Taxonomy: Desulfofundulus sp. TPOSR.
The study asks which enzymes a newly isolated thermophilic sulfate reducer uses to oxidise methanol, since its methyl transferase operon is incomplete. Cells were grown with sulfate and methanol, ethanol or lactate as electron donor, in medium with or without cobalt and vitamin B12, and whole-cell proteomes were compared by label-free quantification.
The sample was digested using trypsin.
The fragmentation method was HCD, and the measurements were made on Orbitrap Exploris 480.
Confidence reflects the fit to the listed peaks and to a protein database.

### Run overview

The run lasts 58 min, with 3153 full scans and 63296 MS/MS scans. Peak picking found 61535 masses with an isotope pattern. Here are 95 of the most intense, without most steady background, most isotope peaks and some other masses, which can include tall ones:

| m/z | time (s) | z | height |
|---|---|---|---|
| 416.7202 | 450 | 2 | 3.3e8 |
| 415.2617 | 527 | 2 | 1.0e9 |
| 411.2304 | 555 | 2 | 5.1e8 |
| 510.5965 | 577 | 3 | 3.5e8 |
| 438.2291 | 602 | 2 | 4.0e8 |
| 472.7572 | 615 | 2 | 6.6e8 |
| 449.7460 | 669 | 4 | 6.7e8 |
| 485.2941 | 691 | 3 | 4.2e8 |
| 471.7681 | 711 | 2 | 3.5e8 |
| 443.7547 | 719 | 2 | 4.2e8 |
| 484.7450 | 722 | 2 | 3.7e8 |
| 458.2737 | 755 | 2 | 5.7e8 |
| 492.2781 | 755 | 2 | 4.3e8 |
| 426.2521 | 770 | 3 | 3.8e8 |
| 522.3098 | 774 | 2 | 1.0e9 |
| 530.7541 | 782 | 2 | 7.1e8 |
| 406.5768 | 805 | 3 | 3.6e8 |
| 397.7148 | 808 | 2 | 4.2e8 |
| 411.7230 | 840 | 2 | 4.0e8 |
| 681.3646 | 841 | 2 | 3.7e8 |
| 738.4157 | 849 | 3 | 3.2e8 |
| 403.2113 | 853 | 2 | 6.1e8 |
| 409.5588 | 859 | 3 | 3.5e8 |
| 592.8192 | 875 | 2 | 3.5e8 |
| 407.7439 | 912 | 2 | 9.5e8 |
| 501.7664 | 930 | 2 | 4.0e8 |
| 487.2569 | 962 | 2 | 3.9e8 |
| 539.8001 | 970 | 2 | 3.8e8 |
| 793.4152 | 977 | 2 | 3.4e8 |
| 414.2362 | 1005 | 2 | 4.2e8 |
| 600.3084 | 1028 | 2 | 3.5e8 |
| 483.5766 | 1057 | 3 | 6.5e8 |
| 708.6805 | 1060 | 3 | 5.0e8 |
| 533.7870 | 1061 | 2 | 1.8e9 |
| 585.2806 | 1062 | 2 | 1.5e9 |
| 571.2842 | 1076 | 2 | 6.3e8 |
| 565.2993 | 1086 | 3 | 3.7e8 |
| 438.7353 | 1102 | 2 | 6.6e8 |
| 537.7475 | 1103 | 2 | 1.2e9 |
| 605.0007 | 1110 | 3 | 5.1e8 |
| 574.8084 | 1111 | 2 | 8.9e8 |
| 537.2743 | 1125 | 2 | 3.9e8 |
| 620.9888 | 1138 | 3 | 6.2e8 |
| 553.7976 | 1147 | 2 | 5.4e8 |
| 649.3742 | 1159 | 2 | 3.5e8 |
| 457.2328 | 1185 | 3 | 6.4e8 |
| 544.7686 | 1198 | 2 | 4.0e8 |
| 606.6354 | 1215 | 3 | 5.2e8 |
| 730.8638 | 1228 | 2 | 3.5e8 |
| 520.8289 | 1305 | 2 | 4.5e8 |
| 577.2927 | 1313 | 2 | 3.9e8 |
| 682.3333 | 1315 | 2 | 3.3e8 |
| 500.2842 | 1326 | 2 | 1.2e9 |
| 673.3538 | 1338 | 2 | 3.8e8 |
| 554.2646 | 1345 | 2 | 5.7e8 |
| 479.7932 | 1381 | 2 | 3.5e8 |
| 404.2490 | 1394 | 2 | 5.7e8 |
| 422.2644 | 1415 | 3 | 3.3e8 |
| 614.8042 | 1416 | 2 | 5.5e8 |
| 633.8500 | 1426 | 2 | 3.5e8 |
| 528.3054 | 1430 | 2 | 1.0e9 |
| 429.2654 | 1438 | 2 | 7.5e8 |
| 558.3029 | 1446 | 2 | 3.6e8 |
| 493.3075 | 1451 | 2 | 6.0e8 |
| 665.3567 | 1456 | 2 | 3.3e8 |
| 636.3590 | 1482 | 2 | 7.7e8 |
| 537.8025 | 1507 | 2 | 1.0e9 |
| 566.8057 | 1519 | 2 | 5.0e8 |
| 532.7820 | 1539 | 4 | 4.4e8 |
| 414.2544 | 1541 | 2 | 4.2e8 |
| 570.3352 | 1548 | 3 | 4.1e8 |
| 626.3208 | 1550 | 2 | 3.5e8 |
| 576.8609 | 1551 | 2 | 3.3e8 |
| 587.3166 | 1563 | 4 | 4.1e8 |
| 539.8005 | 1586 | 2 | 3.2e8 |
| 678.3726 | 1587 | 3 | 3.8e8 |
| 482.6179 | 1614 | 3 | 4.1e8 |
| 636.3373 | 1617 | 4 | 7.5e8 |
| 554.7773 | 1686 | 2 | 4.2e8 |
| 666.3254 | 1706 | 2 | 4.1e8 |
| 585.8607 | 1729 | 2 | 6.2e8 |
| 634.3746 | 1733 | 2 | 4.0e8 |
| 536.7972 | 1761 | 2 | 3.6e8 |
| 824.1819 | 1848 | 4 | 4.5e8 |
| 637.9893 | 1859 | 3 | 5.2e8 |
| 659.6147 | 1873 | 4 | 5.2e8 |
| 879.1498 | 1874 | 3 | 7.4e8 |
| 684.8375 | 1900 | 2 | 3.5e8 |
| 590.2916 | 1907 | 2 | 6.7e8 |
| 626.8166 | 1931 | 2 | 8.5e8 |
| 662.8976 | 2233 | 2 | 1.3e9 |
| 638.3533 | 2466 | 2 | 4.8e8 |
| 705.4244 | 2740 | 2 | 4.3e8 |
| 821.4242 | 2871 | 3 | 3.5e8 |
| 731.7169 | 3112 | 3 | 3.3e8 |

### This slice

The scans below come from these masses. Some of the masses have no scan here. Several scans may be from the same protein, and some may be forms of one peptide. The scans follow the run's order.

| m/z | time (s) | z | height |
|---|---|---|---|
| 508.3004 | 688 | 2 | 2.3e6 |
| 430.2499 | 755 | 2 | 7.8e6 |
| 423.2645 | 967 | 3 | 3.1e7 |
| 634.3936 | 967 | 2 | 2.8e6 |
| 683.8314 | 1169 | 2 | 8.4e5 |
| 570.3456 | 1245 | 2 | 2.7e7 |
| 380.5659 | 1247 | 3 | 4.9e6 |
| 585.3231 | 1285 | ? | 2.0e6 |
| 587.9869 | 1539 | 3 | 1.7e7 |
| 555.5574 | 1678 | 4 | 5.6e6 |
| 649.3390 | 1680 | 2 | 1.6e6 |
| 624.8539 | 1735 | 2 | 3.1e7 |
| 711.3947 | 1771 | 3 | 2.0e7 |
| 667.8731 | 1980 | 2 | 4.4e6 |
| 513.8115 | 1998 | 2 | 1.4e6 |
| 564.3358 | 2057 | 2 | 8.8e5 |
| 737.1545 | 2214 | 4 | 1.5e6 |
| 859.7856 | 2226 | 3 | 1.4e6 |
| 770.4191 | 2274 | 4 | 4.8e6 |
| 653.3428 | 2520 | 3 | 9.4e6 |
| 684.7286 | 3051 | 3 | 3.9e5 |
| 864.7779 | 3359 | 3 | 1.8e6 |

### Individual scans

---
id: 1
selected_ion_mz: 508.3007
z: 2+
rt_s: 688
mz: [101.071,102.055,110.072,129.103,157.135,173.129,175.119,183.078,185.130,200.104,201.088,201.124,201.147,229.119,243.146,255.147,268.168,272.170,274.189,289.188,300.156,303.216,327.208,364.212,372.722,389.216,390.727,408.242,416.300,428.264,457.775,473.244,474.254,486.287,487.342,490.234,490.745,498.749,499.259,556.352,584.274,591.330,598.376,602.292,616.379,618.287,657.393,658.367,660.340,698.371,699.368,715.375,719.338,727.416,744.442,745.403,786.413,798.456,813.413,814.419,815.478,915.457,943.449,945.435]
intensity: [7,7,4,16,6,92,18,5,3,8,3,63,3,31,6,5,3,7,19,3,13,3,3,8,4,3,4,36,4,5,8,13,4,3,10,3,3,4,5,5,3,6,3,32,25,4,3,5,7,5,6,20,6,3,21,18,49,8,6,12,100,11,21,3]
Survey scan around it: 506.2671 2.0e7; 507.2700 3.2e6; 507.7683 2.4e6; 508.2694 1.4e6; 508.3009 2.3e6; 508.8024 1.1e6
Top candidate: TVAQEALKR (99%)
From: ATP-dependent Clp protease ATP-binding subunit ClpX (clpX, A0A1M6IYF7, Desulfofundulus thermosubterraneus)
Peaks accounted for: 815.478 -> y7, 173.129 -> a2, 201.124 -> b2, 408.242 -> y7++, 616.379 -> y5, 744.442 -> y6, 175.119 -> y1, 487.342 -> y4, 457.775 -> y8++, 364.212 -> y6-NH3++, 200.104 -> internal-AQ, 798.456 -> y7-NH3, 101.071 -> imm(Q), 102.055 -> imm(E), 157.135 -> internal-AL-CO, 183.078 -> internal-EA-H2O, 372.722 -> y6++, 416.300 -> y3, 727.416 -> y6-NH3, 303.216 -> y2, 598.376 -> y5-H2O, 201.088 -> internal-EA, 185.130 -> internal-AL
Probable second peptide in the scan: VEAIESNPR, 2+, precursor 507.77. Ions: 229.119 -> b2, 300.156 -> b3, 602.292 -> y5, 715.375 -> y6, 786.413 -> y7, 915.457 -> y8

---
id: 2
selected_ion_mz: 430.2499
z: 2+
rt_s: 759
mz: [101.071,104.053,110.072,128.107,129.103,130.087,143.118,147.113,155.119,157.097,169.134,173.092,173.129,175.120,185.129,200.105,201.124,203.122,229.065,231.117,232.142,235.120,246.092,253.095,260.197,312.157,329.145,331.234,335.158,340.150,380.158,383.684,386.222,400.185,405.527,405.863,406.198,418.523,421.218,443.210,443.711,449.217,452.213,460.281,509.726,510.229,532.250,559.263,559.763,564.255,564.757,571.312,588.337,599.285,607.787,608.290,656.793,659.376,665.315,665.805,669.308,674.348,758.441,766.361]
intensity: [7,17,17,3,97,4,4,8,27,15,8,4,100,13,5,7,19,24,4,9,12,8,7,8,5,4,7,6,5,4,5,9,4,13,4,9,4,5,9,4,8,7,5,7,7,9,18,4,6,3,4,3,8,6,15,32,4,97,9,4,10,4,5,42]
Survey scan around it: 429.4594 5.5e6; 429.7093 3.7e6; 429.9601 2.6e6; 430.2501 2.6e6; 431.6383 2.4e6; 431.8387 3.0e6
Against scan 1, the neutral mass is about 156.10 Da lighter. Shared peaks include scan 1's b2. Shifted by that mass: that scan's y2 to 147.113 (y1 here), y3 to 260.197 (y2 here), y4 to 331.234 (y3 here), y5 to 460.281 (y4 here), y6 to 588.337 (y5 here).
Top candidate: TVAQEALK (99%)
From: ATP-dependent Clp protease ATP-binding subunit ClpX (clpX, A0A1M6IYF7, Desulfofundulus thermosubterraneus)
Peaks accounted for: 173.129 -> a2, 659.376 -> y6, 129.103 -> y1-H2O, 201.124 -> b2, 400.185 -> internal-AQEA, 147.113 -> y1, 588.337 -> y5, 101.071 -> imm(Q), 329.145 -> internal-AQE, 460.281 -> y4, 331.234 -> y3, 260.197 -> y2, 758.441 -> y7, 130.087 -> y1-NH3, 571.312 -> y5-NH3

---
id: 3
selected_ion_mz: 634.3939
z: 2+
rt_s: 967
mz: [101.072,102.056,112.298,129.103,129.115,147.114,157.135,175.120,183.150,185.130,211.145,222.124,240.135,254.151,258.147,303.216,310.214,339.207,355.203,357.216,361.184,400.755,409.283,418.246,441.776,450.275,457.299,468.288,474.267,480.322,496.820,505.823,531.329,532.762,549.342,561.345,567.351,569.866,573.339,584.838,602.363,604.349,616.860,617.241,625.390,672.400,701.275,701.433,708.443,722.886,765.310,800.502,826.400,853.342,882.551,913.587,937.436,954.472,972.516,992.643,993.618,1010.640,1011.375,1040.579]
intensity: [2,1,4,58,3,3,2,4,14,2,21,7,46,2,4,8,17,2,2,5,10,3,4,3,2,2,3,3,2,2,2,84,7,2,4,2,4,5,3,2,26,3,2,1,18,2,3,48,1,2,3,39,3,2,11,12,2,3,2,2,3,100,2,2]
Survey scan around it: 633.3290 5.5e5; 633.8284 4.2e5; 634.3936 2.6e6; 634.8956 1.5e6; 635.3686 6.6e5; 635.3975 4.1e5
Top candidate: EKPLVVALDRK (99%)
From: ATP-dependent Clp protease ATP-binding subunit ClpX (clpX, A0A1M6IYF7, Desulfofundulus thermosubterraneus)
Peaks accounted for: 1010.640 -> y9, 505.823 -> y9++, 129.103 -> y1-H2O, 701.433 -> y6, 240.135 -> b2-H2O, 800.502 -> y7, 602.363 -> y5, 211.145 -> internal-PL, 625.390 -> p-H2O++, 310.214 -> internal-PLV, 183.150 -> internal-PL-CO, 913.587 -> y8, 303.216 -> y2, 531.329 -> y4, 569.866 -> y10++, 567.351 -> b5, 549.342 -> b5-H2O, 258.147 -> b2, 409.283 -> internal-PLVV, 993.618 -> y9-NH3, 457.299 -> y8++, 418.246 -> y3, 400.755 -> y7++, 147.114 -> y1, 129.115 -> imm(R), 468.288 -> b4, 450.275 -> b4-H2O, 561.345 -> b10++, 480.322 -> internal-PLVVA, 185.130 -> internal-AL, 496.820 -> y9-H2O++, 157.135 -> internal-AL-CO, 992.643 -> y9-H2O, 355.203 -> b3, 102.056 -> a1

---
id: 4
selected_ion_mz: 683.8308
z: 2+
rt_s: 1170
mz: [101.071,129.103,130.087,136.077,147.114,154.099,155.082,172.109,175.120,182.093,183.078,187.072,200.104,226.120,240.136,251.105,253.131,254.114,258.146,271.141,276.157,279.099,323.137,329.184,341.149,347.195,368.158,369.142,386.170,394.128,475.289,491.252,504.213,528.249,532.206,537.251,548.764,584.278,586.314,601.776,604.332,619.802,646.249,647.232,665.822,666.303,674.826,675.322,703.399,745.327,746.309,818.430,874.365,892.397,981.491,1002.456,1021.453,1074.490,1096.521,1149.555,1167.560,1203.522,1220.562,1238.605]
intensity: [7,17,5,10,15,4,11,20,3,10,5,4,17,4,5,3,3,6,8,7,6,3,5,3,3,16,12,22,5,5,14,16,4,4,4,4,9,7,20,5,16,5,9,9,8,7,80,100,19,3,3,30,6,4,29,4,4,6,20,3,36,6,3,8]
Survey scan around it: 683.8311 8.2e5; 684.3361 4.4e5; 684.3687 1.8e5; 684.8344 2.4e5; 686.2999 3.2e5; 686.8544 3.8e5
Top candidate: QAADYDVEKAEK (99%)
From: ATP-dependent Clp protease ATP-binding subunit ClpX (clpX, A0A1M6IYF7, Desulfofundulus thermosubterraneus)
Peaks accounted for: 675.322 -> p-NH3++, 674.826 -> p-H2O++, 1167.560 -> y10, 818.430 -> y7, 981.491 -> y8, 369.142 -> b4-NH3, 1096.521 -> y9, 172.109 -> a2, 703.399 -> y6, 200.104 -> b2, 129.103 -> y1-H2O, 604.332 -> y5, 491.252 -> y8++, 347.195 -> y3, 147.114 -> y1, 475.289 -> y4, 368.158 -> b4-H2O, 136.077 -> imm(Y), 182.093 -> b2-H2O, 548.764 -> y9++, 647.232 -> b6-NH3, 646.249 -> b6-H2O, 1238.605 -> y11, 258.146 -> y2-H2O, 271.141 -> b3, 584.278 -> y10++, 101.071 -> a1, 276.157 -> y2, 254.114 -> b3-NH3, 874.365 -> b8-H2O, 1203.522 -> b11-NH3, 130.087 -> y1-NH3, 619.802 -> y11++, 183.078 -> b2-NH3, 394.128 -> internal-DYD, 601.776 -> b11-H2O++, 386.170 -> b4, 532.206 -> b5-NH3, 187.072 -> internal-AD, 1002.456 -> b9-H2O, 537.251 -> b10-H2O++, 251.105 -> internal-DY-CO, 279.099 -> internal-DY, 746.309 -> b7-NH3, 253.131 -> b3-H2O, 329.184 -> y3-H2O, 1149.555 -> y10-H2O

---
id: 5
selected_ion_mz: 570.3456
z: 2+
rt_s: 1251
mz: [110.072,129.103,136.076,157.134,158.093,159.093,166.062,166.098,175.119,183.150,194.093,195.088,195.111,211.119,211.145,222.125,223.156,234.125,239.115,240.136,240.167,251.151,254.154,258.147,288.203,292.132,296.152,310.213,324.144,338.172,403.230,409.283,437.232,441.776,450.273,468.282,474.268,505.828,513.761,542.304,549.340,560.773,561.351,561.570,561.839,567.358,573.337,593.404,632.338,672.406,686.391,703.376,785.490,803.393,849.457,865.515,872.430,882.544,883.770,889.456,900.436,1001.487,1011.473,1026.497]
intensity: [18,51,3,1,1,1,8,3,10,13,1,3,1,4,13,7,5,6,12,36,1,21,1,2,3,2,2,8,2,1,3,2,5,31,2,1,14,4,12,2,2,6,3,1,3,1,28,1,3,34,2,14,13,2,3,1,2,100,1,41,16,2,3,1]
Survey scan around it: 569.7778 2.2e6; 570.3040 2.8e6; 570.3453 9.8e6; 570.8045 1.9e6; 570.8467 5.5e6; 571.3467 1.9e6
Relative to scan 3, the neutral mass is about 128.10 Da lighter. Recurring here: scan 3's b2, b4 and b5. Moved by the same mass: scan 3's y2 to 175.119 (y1 here), y4 to 403.230 (y3 here), y5 to 474.268 (y4 here), y6 to 573.337 (y5 here), y7 to 672.406 (y6 here).
Top candidate: EKPLVVALDR (99%)
From: ATP-dependent Clp protease ATP-binding subunit ClpX (clpX, A0A1M6IYF7, Desulfofundulus thermosubterraneus)
Peaks accounted for: 882.544 -> y8, 240.136 -> b2-H2O, 672.406 -> y6, 441.776 -> y8++, 573.337 -> y5, 474.268 -> y4, 785.490 -> y7, 183.150 -> internal-PL-CO, 211.145 -> internal-PL, 175.119 -> y1, 310.213 -> internal-PLV, 505.828 -> y9++, 403.230 -> y3, 409.283 -> internal-PLVV, 258.147 -> b2, 549.340 -> b5-H2O, 450.273 -> b4-H2O, 567.358 -> b5, 865.515 -> y8-NH3, 593.404 -> internal-PLVVAL, 158.093 -> y1-NH3, 468.282 -> b4, 338.172 -> b3-NH3

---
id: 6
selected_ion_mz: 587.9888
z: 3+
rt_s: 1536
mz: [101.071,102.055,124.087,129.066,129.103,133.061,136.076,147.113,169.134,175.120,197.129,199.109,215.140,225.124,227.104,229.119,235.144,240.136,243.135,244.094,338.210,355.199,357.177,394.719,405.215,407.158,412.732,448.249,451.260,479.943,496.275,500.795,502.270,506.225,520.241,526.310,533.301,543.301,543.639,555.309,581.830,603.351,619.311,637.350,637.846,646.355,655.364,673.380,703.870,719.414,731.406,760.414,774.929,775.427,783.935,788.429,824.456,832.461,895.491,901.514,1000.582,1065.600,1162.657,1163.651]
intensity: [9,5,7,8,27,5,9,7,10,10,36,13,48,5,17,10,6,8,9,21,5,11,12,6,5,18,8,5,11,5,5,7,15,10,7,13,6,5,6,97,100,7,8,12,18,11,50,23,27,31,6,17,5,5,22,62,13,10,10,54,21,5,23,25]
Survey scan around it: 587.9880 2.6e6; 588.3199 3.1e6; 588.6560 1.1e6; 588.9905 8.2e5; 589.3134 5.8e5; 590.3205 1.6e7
Top candidate: EILDQYVIGQEQAKK (99%)
From: ATP-dependent Clp protease ATP-binding subunit ClpX (clpX, A0A1M6IYF7, Desulfofundulus thermosubterraneus)
Peaks accounted for: 788.429 -> y7, 901.514 -> y8, 215.140 -> a2, 703.870 -> y12++, 129.103 -> y1-H2O, 1163.651 -> y10, 1000.582 -> y9, 407.158 -> internal-DQY, 637.846 -> y11-NH3++, 760.414 -> y13++, 357.177 -> internal-LDQ, 637.350 -> y11-H2O++, 451.260 -> y8++, 646.355 -> y11++, 506.225 -> internal-DQYV, 136.076 -> imm(Y), 243.135 -> b2, 101.071 -> imm(Q), 147.113 -> y1, 520.241 -> internal-LDQY, 603.351 -> y5, 500.795 -> y9++, 731.406 -> y6, 394.719 -> y7++, 338.210 -> b3-H2O, 102.055 -> a1, 225.124 -> b2-H2O

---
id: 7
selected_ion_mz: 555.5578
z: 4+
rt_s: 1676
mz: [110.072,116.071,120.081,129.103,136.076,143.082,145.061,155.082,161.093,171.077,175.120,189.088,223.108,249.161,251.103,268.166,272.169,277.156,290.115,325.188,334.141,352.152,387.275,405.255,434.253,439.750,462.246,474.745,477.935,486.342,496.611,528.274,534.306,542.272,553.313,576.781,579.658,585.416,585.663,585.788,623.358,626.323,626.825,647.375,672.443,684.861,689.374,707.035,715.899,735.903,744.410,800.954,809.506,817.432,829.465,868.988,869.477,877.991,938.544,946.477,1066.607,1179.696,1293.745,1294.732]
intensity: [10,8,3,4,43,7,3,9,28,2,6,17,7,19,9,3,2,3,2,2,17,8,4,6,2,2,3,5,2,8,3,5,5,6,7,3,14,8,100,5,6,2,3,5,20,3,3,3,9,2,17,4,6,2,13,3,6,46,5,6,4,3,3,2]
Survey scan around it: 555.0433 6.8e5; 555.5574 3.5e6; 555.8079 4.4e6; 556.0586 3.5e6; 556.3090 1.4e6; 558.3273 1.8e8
Top candidate: TSYIPGIGHNLQEHSVVLVR (99%)
From: Small ribosomal subunit protein uS12 (rpsL, A0A1M6LZD3, Desulfofundulus thermosubterraneus)
Peaks accounted for: 585.663 -> y16+++, 877.991 -> y16++, 136.076 -> imm(Y), 161.093 -> a2, 672.443 -> y6, 249.161 -> internal-YI-CO, 744.410 -> y13++, 189.088 -> b2, 334.141 -> b3-H2O, 829.465 -> y15++, 110.072 -> imm(H), 251.103 -> internal-SY, 155.082 -> internal-PG, 715.899 -> y12++, 585.416 -> y5, 486.342 -> y4, 352.152 -> b3, 553.313 -> y15+++, 223.108 -> internal-SY-CO, 623.358 -> y17+++, 175.120 -> y1, 809.506 -> y7, 405.255 -> y7++, 869.477 -> y16-NH3++, 647.375 -> y11++, 534.306 -> y14+++, 938.544 -> y8, 800.954 -> y14++, 1066.607 -> y9, 387.275 -> y3, 268.166 -> internal-IPG, 496.611 -> y13+++, 462.246 -> internal-PGIGH, 868.988 -> y16-H2O++, 1293.745 -> y11, 1179.696 -> y10, 277.156 -> internal-YI, 325.188 -> internal-PGIG, 735.903 -> y13-NH3++, 171.077 -> b2-H2O

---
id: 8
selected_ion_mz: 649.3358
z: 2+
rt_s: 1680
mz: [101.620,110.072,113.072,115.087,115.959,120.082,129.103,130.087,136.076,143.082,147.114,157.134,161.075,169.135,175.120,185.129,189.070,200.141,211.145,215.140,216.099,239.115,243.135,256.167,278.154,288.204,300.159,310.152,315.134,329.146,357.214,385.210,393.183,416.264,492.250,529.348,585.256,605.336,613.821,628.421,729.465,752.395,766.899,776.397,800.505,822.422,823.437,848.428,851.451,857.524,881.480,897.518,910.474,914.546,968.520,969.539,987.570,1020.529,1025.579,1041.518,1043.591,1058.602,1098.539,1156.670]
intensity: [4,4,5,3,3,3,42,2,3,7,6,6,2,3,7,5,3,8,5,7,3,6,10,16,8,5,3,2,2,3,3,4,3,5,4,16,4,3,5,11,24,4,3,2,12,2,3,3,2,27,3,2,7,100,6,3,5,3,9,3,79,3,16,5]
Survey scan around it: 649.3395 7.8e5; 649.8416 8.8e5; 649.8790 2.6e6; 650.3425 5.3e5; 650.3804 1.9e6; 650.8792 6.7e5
Top candidate: AKGMSAFIVDMK (90%)
From: Acyl-CoA dehydrogenase (GFC01_05690, A0A6N7IPD0, Desulfofundulus thermobenzoicus)
Peaks accounted for: 129.103 -> y1-H2O, 1098.539 -> y10, 200.141 -> b2, 278.154 -> y2, 910.474 -> y8, 147.114 -> y1, 613.821 -> y11++, 492.250 -> y4, 120.082 -> imm(F), 393.183 -> y3, 823.437 -> y7, 605.336 -> y5, 1041.518 -> y9, 1020.529 -> b10, 130.087 -> y1-NH3
Probable second peptide in the scan: AAIEGGATVIQLR, 2+, precursor 649.88. Ions: 143.082 -> b2, 175.120 -> y1, 256.167 -> b3, 288.204 -> y2, 385.210 -> b4, 416.264 -> y3, 529.348 -> y4, 628.421 -> y5, 729.465 -> y6, 800.505 -> y7, 857.524 -> y8, 914.546 -> y9, 1043.591 -> y10, 1156.670 -> y11

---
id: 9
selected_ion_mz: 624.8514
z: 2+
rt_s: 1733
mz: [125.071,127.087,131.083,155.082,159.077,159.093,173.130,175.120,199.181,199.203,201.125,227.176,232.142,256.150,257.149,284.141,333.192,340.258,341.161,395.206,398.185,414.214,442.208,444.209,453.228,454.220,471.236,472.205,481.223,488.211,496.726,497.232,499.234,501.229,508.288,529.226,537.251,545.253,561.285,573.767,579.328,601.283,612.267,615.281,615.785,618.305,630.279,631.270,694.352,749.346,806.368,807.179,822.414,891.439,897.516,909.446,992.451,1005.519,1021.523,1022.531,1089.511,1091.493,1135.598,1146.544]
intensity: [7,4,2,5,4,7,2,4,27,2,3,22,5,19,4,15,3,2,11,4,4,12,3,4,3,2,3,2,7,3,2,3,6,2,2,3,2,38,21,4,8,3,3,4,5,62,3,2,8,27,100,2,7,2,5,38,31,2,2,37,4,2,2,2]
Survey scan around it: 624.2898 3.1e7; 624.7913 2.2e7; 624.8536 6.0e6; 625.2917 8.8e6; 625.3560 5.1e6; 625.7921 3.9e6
Top candidate: IIISQDALGYR (50%); else LIISQDALGYR (50%)
From: Acyl-CoA dehydrogenase (GFC01_05690, A0A6N7IPD0, Desulfofundulus thermobenzoicus)
Peaks accounted for, taking the likeliest candidate: 909.446 -> y8, 1022.531 -> y9, 199.181 -> a2, 227.176 -> b2, 694.352 -> y6, 579.328 -> y5, 822.414 -> y7, 395.206 -> y3, 175.120 -> y1, 444.209 -> internal-ISQD, 891.439 -> y8-H2O, 340.258 -> b3, 508.288 -> y4, 1135.598 -> y10

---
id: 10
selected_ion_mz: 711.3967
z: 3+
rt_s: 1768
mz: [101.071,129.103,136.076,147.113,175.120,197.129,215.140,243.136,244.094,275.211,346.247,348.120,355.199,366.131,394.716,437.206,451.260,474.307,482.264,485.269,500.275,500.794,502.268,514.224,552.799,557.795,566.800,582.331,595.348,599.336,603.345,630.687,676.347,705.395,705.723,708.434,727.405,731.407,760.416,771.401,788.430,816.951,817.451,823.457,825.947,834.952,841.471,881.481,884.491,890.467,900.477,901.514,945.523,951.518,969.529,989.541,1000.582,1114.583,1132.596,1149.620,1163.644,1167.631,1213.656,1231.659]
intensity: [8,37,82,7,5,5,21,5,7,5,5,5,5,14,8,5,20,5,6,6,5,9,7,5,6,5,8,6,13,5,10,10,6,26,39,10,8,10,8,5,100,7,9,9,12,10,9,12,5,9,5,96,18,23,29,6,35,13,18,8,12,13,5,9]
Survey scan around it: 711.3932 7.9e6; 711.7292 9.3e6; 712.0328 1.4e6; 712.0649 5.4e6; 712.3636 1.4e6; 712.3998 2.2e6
Compared with scan 6, the neutral mass is about 370.22 Da heavier. Recurring here: that scan's y7, y7++, y8, y8++, y9, y9++, y10 and y13++.
Top candidate: EIKEILDQYVIGQEQAKK (99%)
From: ATP-dependent Clp protease ATP-binding subunit ClpX (clpX, A0A1M6IYF7, Desulfofundulus thermosubterraneus)
Peaks accounted for: 788.430 -> y7, 901.514 -> y8, 136.076 -> imm(Y), 705.723 -> p-NH3+++, 129.103 -> y1-H2O, 1000.582 -> y9, 969.529 -> b8, 705.395 -> p-H2O+++, 951.518 -> b8-H2O, 215.140 -> a2, 451.260 -> y8++, 1132.596 -> b9, 945.523 -> y16++, 1114.583 -> b9-H2O, 595.348 -> b5-H2O, 1163.644 -> y10, 881.481 -> y15++, 630.687 -> y16+++, 731.407 -> y6, 603.345 -> y5, 708.434 -> b6-H2O, 500.794 -> y9++, 1231.659 -> b10, 841.471 -> b7, 817.451 -> y14++ 13C, 823.457 -> b7-H2O, 566.800 -> b9++, 760.416 -> y13++, 394.716 -> y7++, 101.071 -> imm(Q), 816.951 -> y14++, 244.094 -> internal-DQ, 147.113 -> y1, 485.269 -> b8++, 482.264 -> b4-H2O, 582.331 -> y10++, 1213.656 -> b10-H2O, 500.275 -> b4, 474.307 -> y4, 557.795 -> b9-H2O++, 346.247 -> y3, 771.401 -> y7-NH3, 275.211 -> y2, 243.136 -> b2, 884.491 -> y8-NH3

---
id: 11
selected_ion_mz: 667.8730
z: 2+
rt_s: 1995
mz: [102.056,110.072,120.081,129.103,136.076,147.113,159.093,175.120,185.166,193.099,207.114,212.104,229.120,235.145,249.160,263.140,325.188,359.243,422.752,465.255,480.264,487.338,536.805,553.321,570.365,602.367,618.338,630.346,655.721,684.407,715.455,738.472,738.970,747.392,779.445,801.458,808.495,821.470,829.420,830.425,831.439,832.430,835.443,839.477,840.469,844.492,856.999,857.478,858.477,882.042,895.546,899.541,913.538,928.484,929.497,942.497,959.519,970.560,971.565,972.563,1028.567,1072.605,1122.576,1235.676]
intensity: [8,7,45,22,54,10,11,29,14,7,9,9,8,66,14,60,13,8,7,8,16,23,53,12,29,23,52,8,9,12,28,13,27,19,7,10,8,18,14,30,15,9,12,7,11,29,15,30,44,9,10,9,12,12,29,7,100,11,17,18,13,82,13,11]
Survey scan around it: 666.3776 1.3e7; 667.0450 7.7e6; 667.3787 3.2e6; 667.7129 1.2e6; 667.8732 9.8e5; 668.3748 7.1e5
Top candidate: VYIDEIDKIAR (99%)
From: ATP-dependent Clp protease ATP-binding subunit ClpX (clpX, A0A1M6IYF7, Desulfofundulus thermosubterraneus)
Peaks accounted for: 959.519 -> y8, 1072.605 -> y9, 235.145 -> a2, 263.140 -> b2, 136.076 -> imm(Y), 536.805 -> y9++, 618.338 -> y10++, 844.492 -> y7, 175.120 -> y1, 715.455 -> y6, 487.338 -> y4, 602.367 -> y5, 480.264 -> y8++, 1235.676 -> y10, 359.243 -> y3, 102.056 -> imm(E), 229.120 -> internal-ID, 422.752 -> y7++, 942.497 -> y8-NH3

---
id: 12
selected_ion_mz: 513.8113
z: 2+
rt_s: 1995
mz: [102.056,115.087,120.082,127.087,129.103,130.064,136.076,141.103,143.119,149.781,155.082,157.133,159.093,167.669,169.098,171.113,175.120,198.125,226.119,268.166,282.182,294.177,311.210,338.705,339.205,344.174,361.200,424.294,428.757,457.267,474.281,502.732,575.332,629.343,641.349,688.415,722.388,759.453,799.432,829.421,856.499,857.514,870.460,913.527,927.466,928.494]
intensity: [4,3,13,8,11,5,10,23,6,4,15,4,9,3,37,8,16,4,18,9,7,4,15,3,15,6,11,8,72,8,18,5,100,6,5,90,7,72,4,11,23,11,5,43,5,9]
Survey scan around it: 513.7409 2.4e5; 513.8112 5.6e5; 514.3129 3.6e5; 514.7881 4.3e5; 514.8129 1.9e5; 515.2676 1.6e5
Top candidate: LGPAITIWR (99%)
From: Acyl-CoA dehydrogenase (GFC01_05690, A0A6N7IPD0, Desulfofundulus thermobenzoicus)
Peaks accounted for: 575.332 -> y4, 688.415 -> y5, 759.453 -> y6, 428.757 -> y7++, 913.527 -> y8, 169.098 -> internal-PA, 856.499 -> y7, 141.103 -> internal-PA-CO, 474.281 -> y3, 226.119 -> internal-GPA, 175.120 -> y1, 155.082 -> internal-GP, 311.210 -> a4, 339.205 -> b4, 361.200 -> y2, 159.093 -> imm(W), 268.166 -> b3, 171.113 -> b2, 127.087 -> internal-GP-CO, 457.267 -> y8++, 282.182 -> internal-PAI, 143.119 -> a2, 344.174 -> y2-NH3

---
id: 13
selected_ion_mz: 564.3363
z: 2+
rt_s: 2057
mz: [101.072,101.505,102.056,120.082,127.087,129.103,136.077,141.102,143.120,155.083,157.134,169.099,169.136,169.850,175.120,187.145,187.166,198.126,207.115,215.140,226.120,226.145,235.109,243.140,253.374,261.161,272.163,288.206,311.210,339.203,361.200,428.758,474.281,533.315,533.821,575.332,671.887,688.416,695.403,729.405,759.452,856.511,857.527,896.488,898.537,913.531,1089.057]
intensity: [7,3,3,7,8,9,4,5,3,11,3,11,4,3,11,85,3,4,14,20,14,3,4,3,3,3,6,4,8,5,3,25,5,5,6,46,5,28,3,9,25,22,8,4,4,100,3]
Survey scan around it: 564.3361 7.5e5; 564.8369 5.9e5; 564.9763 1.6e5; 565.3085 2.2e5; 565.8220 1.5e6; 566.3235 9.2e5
Relative to scan 12, this peptide measures about 101.05 Da heavier. The peaks in common include that scan's y2, y3, y4, y5, y6, y7, y7++ and y8. Shifted by that mass: that scan's b2 to 272.163 (b3 here).
Top candidate: TLGPAITIWR (99%)
From: Acyl-CoA dehydrogenase (GFC01_05690, A0A6N7IPD0, Desulfofundulus thermobenzoicus)
Peaks accounted for: 913.531 -> y8, 187.145 -> a2, 575.332 -> y4, 688.416 -> y5, 759.452 -> y6, 428.758 -> y7++, 856.511 -> y7, 215.140 -> b2, 226.120 -> internal-GPA, 175.120 -> y1, 155.083 -> internal-GP, 169.099 -> internal-PA, 127.087 -> internal-GP-CO, 272.163 -> b3, 474.281 -> y3, 141.102 -> internal-PA-CO, 339.203 -> internal-LGPA, 361.200 -> y2

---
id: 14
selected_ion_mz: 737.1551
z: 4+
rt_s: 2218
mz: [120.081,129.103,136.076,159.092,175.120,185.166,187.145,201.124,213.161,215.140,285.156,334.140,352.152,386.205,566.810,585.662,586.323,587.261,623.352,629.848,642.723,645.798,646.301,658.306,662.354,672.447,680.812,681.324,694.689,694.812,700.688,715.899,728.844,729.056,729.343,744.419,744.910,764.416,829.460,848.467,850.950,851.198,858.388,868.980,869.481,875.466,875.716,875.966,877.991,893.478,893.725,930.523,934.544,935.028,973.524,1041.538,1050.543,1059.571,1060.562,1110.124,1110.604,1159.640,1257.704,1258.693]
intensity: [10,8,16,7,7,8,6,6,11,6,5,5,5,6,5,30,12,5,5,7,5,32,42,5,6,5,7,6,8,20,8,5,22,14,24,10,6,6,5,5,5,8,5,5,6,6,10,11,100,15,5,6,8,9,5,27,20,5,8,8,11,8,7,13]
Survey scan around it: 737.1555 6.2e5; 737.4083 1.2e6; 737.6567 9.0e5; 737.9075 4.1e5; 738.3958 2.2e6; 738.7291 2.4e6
Compared with scan 7, this peptide measures about 726.39 Da heavier. Recurring here: scan 7's y1, y6, y12++, y15++, y16++, y16+++ and y17+++.
Top candidate: LTNGIEVTSYIPGIGHNLQEHSVVLVR (90%)
From: Small ribosomal subunit protein uS12 (rpsL, A0A1M6LZD3, Desulfofundulus thermosubterraneus)
Peaks accounted for: 877.991 -> y16++, 585.662 -> y16+++, 136.076 -> imm(Y), 1159.640 -> y21++, 175.120 -> y1, 215.140 -> b2, 869.481 -> y16-NH3++, 386.205 -> b4, 187.145 -> a2, 1059.571 -> y19++, 715.899 -> y12++, 829.460 -> y15++, 352.152 -> internal-TSY, 623.352 -> y17+++, 334.140 -> internal-TSY-H2O, 868.980 -> y16-H2O++, 285.156 -> internal-NGI, 672.447 -> y6

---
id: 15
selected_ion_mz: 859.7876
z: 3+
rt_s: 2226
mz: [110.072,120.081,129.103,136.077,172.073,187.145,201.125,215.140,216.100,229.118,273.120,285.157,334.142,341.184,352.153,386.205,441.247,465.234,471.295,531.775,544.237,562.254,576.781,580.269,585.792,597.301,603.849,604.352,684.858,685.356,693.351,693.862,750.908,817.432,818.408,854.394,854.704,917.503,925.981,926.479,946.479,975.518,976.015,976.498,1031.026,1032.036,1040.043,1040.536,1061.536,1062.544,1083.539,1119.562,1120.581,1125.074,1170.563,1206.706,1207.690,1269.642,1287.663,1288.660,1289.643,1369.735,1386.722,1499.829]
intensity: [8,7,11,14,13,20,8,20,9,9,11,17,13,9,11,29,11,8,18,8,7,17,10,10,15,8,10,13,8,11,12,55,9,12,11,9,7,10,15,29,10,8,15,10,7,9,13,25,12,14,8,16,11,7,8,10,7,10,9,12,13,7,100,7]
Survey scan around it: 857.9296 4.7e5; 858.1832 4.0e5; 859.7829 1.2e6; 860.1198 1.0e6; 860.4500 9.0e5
Compared with scan 14, the neutral mass is about 368.25 Da lighter. The peaks in common include that scan's b2 and b4. Moved by the same mass, divided by the ion's charge: that scan's y12++ to 531.775 (y9++ here), y16++ to 693.862 (y13++ here), y21++ to 975.518 (y18++ here).
Top candidate: LTNGIEVTSYIPGIGHNLQEHSVV (90%)
From: Small ribosomal subunit protein uS12 (rpsL, A0A1M6LZD3, Desulfofundulus thermosubterraneus)
Peaks accounted for: 1386.722 -> y13, 693.862 -> y13++, 926.479 -> y17++ 13C, 386.205 -> b4, 1040.536 -> y19++ 13C, 187.145 -> a2, 215.140 -> b2, 285.157 -> internal-NGI, 1119.562 -> y10, 976.015 -> y18++ 13C, 925.981 -> y17++, 136.077 -> imm(Y), 1062.544 -> y9, 172.073 -> internal-NG, 334.142 -> internal-TSY-H2O, 1289.643 -> y12, 1040.043 -> y19++, 1288.660 -> b12, 1061.536 -> b10-NH3, 273.120 -> internal-TNG, 352.153 -> internal-TSY, 441.247 -> y4, 685.356 -> y13-NH3++, 818.408 -> b16-NH3++, 216.100 -> internal-TN, 229.118 -> internal-EV, 975.518 -> y18++, 684.858 -> y13-H2O++, 465.234 -> internal-TSYI, 110.072 -> imm(H), 201.125 -> internal-VT, 531.775 -> y9++, 1125.074 -> y21++, 1031.026 -> y19-H2O++, 1499.829 -> y14

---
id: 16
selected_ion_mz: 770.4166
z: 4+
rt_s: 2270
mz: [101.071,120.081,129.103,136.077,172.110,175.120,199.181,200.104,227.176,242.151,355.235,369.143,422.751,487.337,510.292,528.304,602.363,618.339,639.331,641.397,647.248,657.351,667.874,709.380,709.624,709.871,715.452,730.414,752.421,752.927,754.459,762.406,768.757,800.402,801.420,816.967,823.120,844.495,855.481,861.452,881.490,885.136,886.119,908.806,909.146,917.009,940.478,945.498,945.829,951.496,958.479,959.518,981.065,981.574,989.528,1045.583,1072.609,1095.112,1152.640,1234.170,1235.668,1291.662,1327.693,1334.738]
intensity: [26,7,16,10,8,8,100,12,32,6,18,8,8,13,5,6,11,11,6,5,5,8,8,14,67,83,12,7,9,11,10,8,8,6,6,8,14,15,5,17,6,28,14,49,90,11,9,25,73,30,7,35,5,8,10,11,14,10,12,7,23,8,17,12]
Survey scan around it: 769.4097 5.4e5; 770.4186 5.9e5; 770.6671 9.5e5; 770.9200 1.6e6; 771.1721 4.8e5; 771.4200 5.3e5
Compared with scan 11, the neutral mass is about 1743.91 Da heavier. The peaks in common include that scan's y5, y6, y7, y7++, y8, y9, y10 and y10++.
Top candidate: LIQAADYDVEKAEKGIVYIDEIDKIAR (99%)
From: ATP-dependent Clp protease ATP-binding subunit ClpX (clpX, A0A1M6IYF7, Desulfofundulus thermosubterraneus)
Peaks accounted for: 199.181 -> a2, 909.146 -> y24+++ 13C, 908.806 -> y24+++, 959.518 -> y8, 227.176 -> b2, 951.496 -> y25+++, 885.136 -> y23+++, 101.071 -> imm(Q), 1235.668 -> y10, 355.235 -> b3, 861.452 -> y22+++, 844.495 -> y7, 1072.609 -> y9, 823.120 -> y21+++, 487.337 -> y4, 1152.640 -> y20++, 715.452 -> y6, 200.104 -> internal-QA, 1334.738 -> y11, 602.363 -> y5, 1045.583 -> y18++, 917.009 -> y16++, 752.927 -> y13++, 618.339 -> y10++, 1095.112 -> y19++, 136.077 -> imm(Y), 172.110 -> internal-QA-CO, 175.120 -> y1, 981.574 -> y17++ 13C, 768.757 -> y20+++, 816.967 -> y14++, 667.874 -> y11++, 422.751 -> y7++, 1291.662 -> y22++, 1234.170 -> y21++, 730.414 -> y19+++, 242.151 -> internal-IQ, 881.490 -> y15++, 981.065 -> y17++

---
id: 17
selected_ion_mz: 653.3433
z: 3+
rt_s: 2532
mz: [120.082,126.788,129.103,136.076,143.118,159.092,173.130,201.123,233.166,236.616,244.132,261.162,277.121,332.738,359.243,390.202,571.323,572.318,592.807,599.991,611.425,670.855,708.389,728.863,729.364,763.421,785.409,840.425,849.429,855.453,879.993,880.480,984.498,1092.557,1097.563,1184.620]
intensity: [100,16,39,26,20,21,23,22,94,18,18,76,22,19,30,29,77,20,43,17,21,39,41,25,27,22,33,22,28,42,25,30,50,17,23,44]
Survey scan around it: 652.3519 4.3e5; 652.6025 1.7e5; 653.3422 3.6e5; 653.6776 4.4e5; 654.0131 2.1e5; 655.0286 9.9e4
Top candidate: LFELDGVSLEFHPDALR (99%)
From: ATP-dependent Clp protease ATP-binding subunit ClpX (clpX, A0A1M6IYF7, Desulfofundulus thermosubterraneus)
Peaks accounted for: 120.082 -> imm(F), 233.166 -> a2, 571.323 -> y5, 261.162 -> b2, 984.498 -> y8, 1184.620 -> y10, 592.807 -> y10++, 855.453 -> y7, 708.389 -> y6, 670.855 -> y12++, 359.243 -> y3, 390.202 -> b3, 849.429 -> y15++, 173.130 -> internal-SL-CO, 1097.563 -> y9, 201.123 -> internal-SL, 840.425 -> y15-H2O++, 277.121 -> internal-FE, 244.132 -> internal-GVS

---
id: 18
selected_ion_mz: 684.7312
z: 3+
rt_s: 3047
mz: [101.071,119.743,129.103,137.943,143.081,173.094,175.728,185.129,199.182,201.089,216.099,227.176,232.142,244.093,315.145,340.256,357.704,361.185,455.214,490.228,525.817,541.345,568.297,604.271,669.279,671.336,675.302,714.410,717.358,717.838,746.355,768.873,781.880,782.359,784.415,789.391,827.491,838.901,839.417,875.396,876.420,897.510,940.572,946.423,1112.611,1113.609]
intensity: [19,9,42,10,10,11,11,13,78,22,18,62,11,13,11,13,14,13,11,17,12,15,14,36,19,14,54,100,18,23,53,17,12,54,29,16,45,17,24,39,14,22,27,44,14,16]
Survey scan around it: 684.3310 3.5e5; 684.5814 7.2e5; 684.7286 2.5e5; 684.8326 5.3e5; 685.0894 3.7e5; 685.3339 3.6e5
Top candidate: DQKIGEILSQILPEDLLK (90%)
From: ATP-dependent Clp protease ATP-binding subunit ClpX (clpX, A0A1M6IYF7, Desulfofundulus thermosubterraneus)
Peaks accounted for: 714.410 -> y6, 827.491 -> y7, 129.103 -> y1-H2O, 784.415 -> b7, 940.572 -> y8, 897.510 -> b8, 101.071 -> imm(Q), 216.099 -> a2, 1113.609 -> b10 13C, 568.297 -> internal-PEDLL, 1112.611 -> b10, 357.704 -> y6++, 671.336 -> b6, 244.093 -> b2, 525.817 -> y9-H2O++, 455.214 -> internal-LPED

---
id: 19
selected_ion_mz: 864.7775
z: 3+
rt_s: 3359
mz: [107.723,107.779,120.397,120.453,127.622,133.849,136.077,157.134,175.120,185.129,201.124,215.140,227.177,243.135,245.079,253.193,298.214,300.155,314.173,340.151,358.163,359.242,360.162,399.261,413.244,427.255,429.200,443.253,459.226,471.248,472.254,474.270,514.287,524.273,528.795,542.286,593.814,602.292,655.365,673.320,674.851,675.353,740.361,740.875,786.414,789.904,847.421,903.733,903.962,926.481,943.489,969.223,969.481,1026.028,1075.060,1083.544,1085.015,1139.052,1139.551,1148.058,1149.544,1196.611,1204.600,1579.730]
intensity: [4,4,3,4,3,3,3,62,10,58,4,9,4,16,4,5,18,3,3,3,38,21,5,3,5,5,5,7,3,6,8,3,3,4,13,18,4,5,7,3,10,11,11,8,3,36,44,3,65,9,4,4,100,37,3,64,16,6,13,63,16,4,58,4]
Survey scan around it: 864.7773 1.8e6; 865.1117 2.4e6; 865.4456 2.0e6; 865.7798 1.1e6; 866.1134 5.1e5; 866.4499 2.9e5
Top candidate: AILEDIMLDVMYEIPS[+27.9949]REDIAK (75%)
From: ATP-dependent Clp protease ATP-binding subunit ClpX (clpX, A0A1M6IYF7, Desulfofundulus thermosubterraneus), if the peptide is right
Peaks accounted for: 969.481 -> y16++, 903.962 -> y15++, 1083.544 -> y18++, 1148.058 -> y19++, 157.134 -> a2, 185.129 -> b2, 1204.600 -> y20++, 847.421 -> y14++, 358.163 -> internal-LED, 1026.028 -> y17++, 789.904 -> y13++, 298.214 -> b3, 542.286 -> b5, 243.135 -> internal-LE, 1139.551 -> y19-NH3++, 528.795 -> y9++, 675.353 -> y11++ 13C, 740.361 -> y12++, 674.851 -> y11++, 215.140 -> internal-LE-CO, 926.481 -> y8-NH3, 472.254 -> y8++, 655.365 -> b6, 471.248 -> internal-ILED, 1139.052 -> y19-H2O++, 360.162 -> internal-DIM, 427.255 -> b4, 429.200 -> internal-EDIA, 524.273 -> b5-H2O, 943.489 -> y8, 201.124 -> y2-NH3, 227.177 -> internal-IL, 245.079 -> internal-ED, 340.151 -> internal-LED-H2O, 136.077 -> imm(Y), 399.261 -> a4, 786.414 -> b7

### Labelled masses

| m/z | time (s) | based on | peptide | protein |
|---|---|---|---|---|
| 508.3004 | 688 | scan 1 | TVAQEALKR | clpX |
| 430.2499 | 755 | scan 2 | TVAQEALK | clpX |
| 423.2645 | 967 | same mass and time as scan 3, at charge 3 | EKPLVVALDRK | clpX |
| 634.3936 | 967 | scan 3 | EKPLVVALDRK | clpX |
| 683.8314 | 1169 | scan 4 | QAADYDVEKAEK | clpX |
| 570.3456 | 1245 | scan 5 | EKPLVVALDR | clpX |
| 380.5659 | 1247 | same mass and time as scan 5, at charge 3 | EKPLVVALDR | clpX |
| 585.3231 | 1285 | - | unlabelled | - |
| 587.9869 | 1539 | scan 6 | EILDQYVIGQEQAKK | clpX |
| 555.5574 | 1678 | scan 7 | TSYIPGIGHNLQEHSVVLVR | rpsL |
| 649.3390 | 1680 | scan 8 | AKGMSAFIVDMK | Acyl-CoA dehydrogenase (A0A6N7IPD0) |
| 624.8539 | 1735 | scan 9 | IIISQDALGYR (I or L uncertain) | Acyl-CoA dehydrogenase (A0A6N7IPD0) |
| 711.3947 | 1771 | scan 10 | EIKEILDQYVIGQEQAKK | clpX |
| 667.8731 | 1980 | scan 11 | VYIDEIDKIAR | clpX |
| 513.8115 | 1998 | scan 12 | LGPAITIWR | Acyl-CoA dehydrogenase (A0A6N7IPD0) |
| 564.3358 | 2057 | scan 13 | TLGPAITIWR | Acyl-CoA dehydrogenase (A0A6N7IPD0) |
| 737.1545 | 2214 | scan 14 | LTNGIEVTSYIPGIGHNLQEHSVVLVR | rpsL |
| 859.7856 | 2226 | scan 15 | LTNGIEVTSYIPGIGHNLQEHSVV | rpsL |
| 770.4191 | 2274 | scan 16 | LIQAADYDVEKAEKGIVYIDEIDKIAR | clpX |
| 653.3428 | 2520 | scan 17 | LFELDGVSLEFHPDALR | clpX |
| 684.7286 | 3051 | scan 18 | DQKIGEILSQILPEDLLK | clpX |
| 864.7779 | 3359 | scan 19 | AILEDIMLDVMYEIPS[+27.9949]REDIAK (uncertain) | clpX, if the peptide is right |

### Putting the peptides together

- Scans 1, 2, 3, 4, 5, 6, 10, 11, 16, 17 and 18: 11 peptides of ATP-dependent Clp protease ATP-binding subunit ClpX (clpX, A0A1M6IYF7, Desulfofundulus thermosubterraneus). These scans cover residues 63-80, 159-185, 272-289, 332-357 and 399-409 of its 416 residues. Scan 19 may belong here too.
- Scans 7, 14 and 15: 3 peptides of Small ribosomal subunit protein uS12 (rpsL, A0A1M6LZD3, Desulfofundulus thermosubterraneus). These scans cover residues 57-83 of its 124 residues.
- Scans 8, 9, 12 and 13: 4 peptides of Acyl-CoA dehydrogenase (GFC01_05690, A0A6N7IPD0, Desulfofundulus thermobenzoicus). These scans cover residues 91-100, 178-189 and 371-381 of its 387 residues.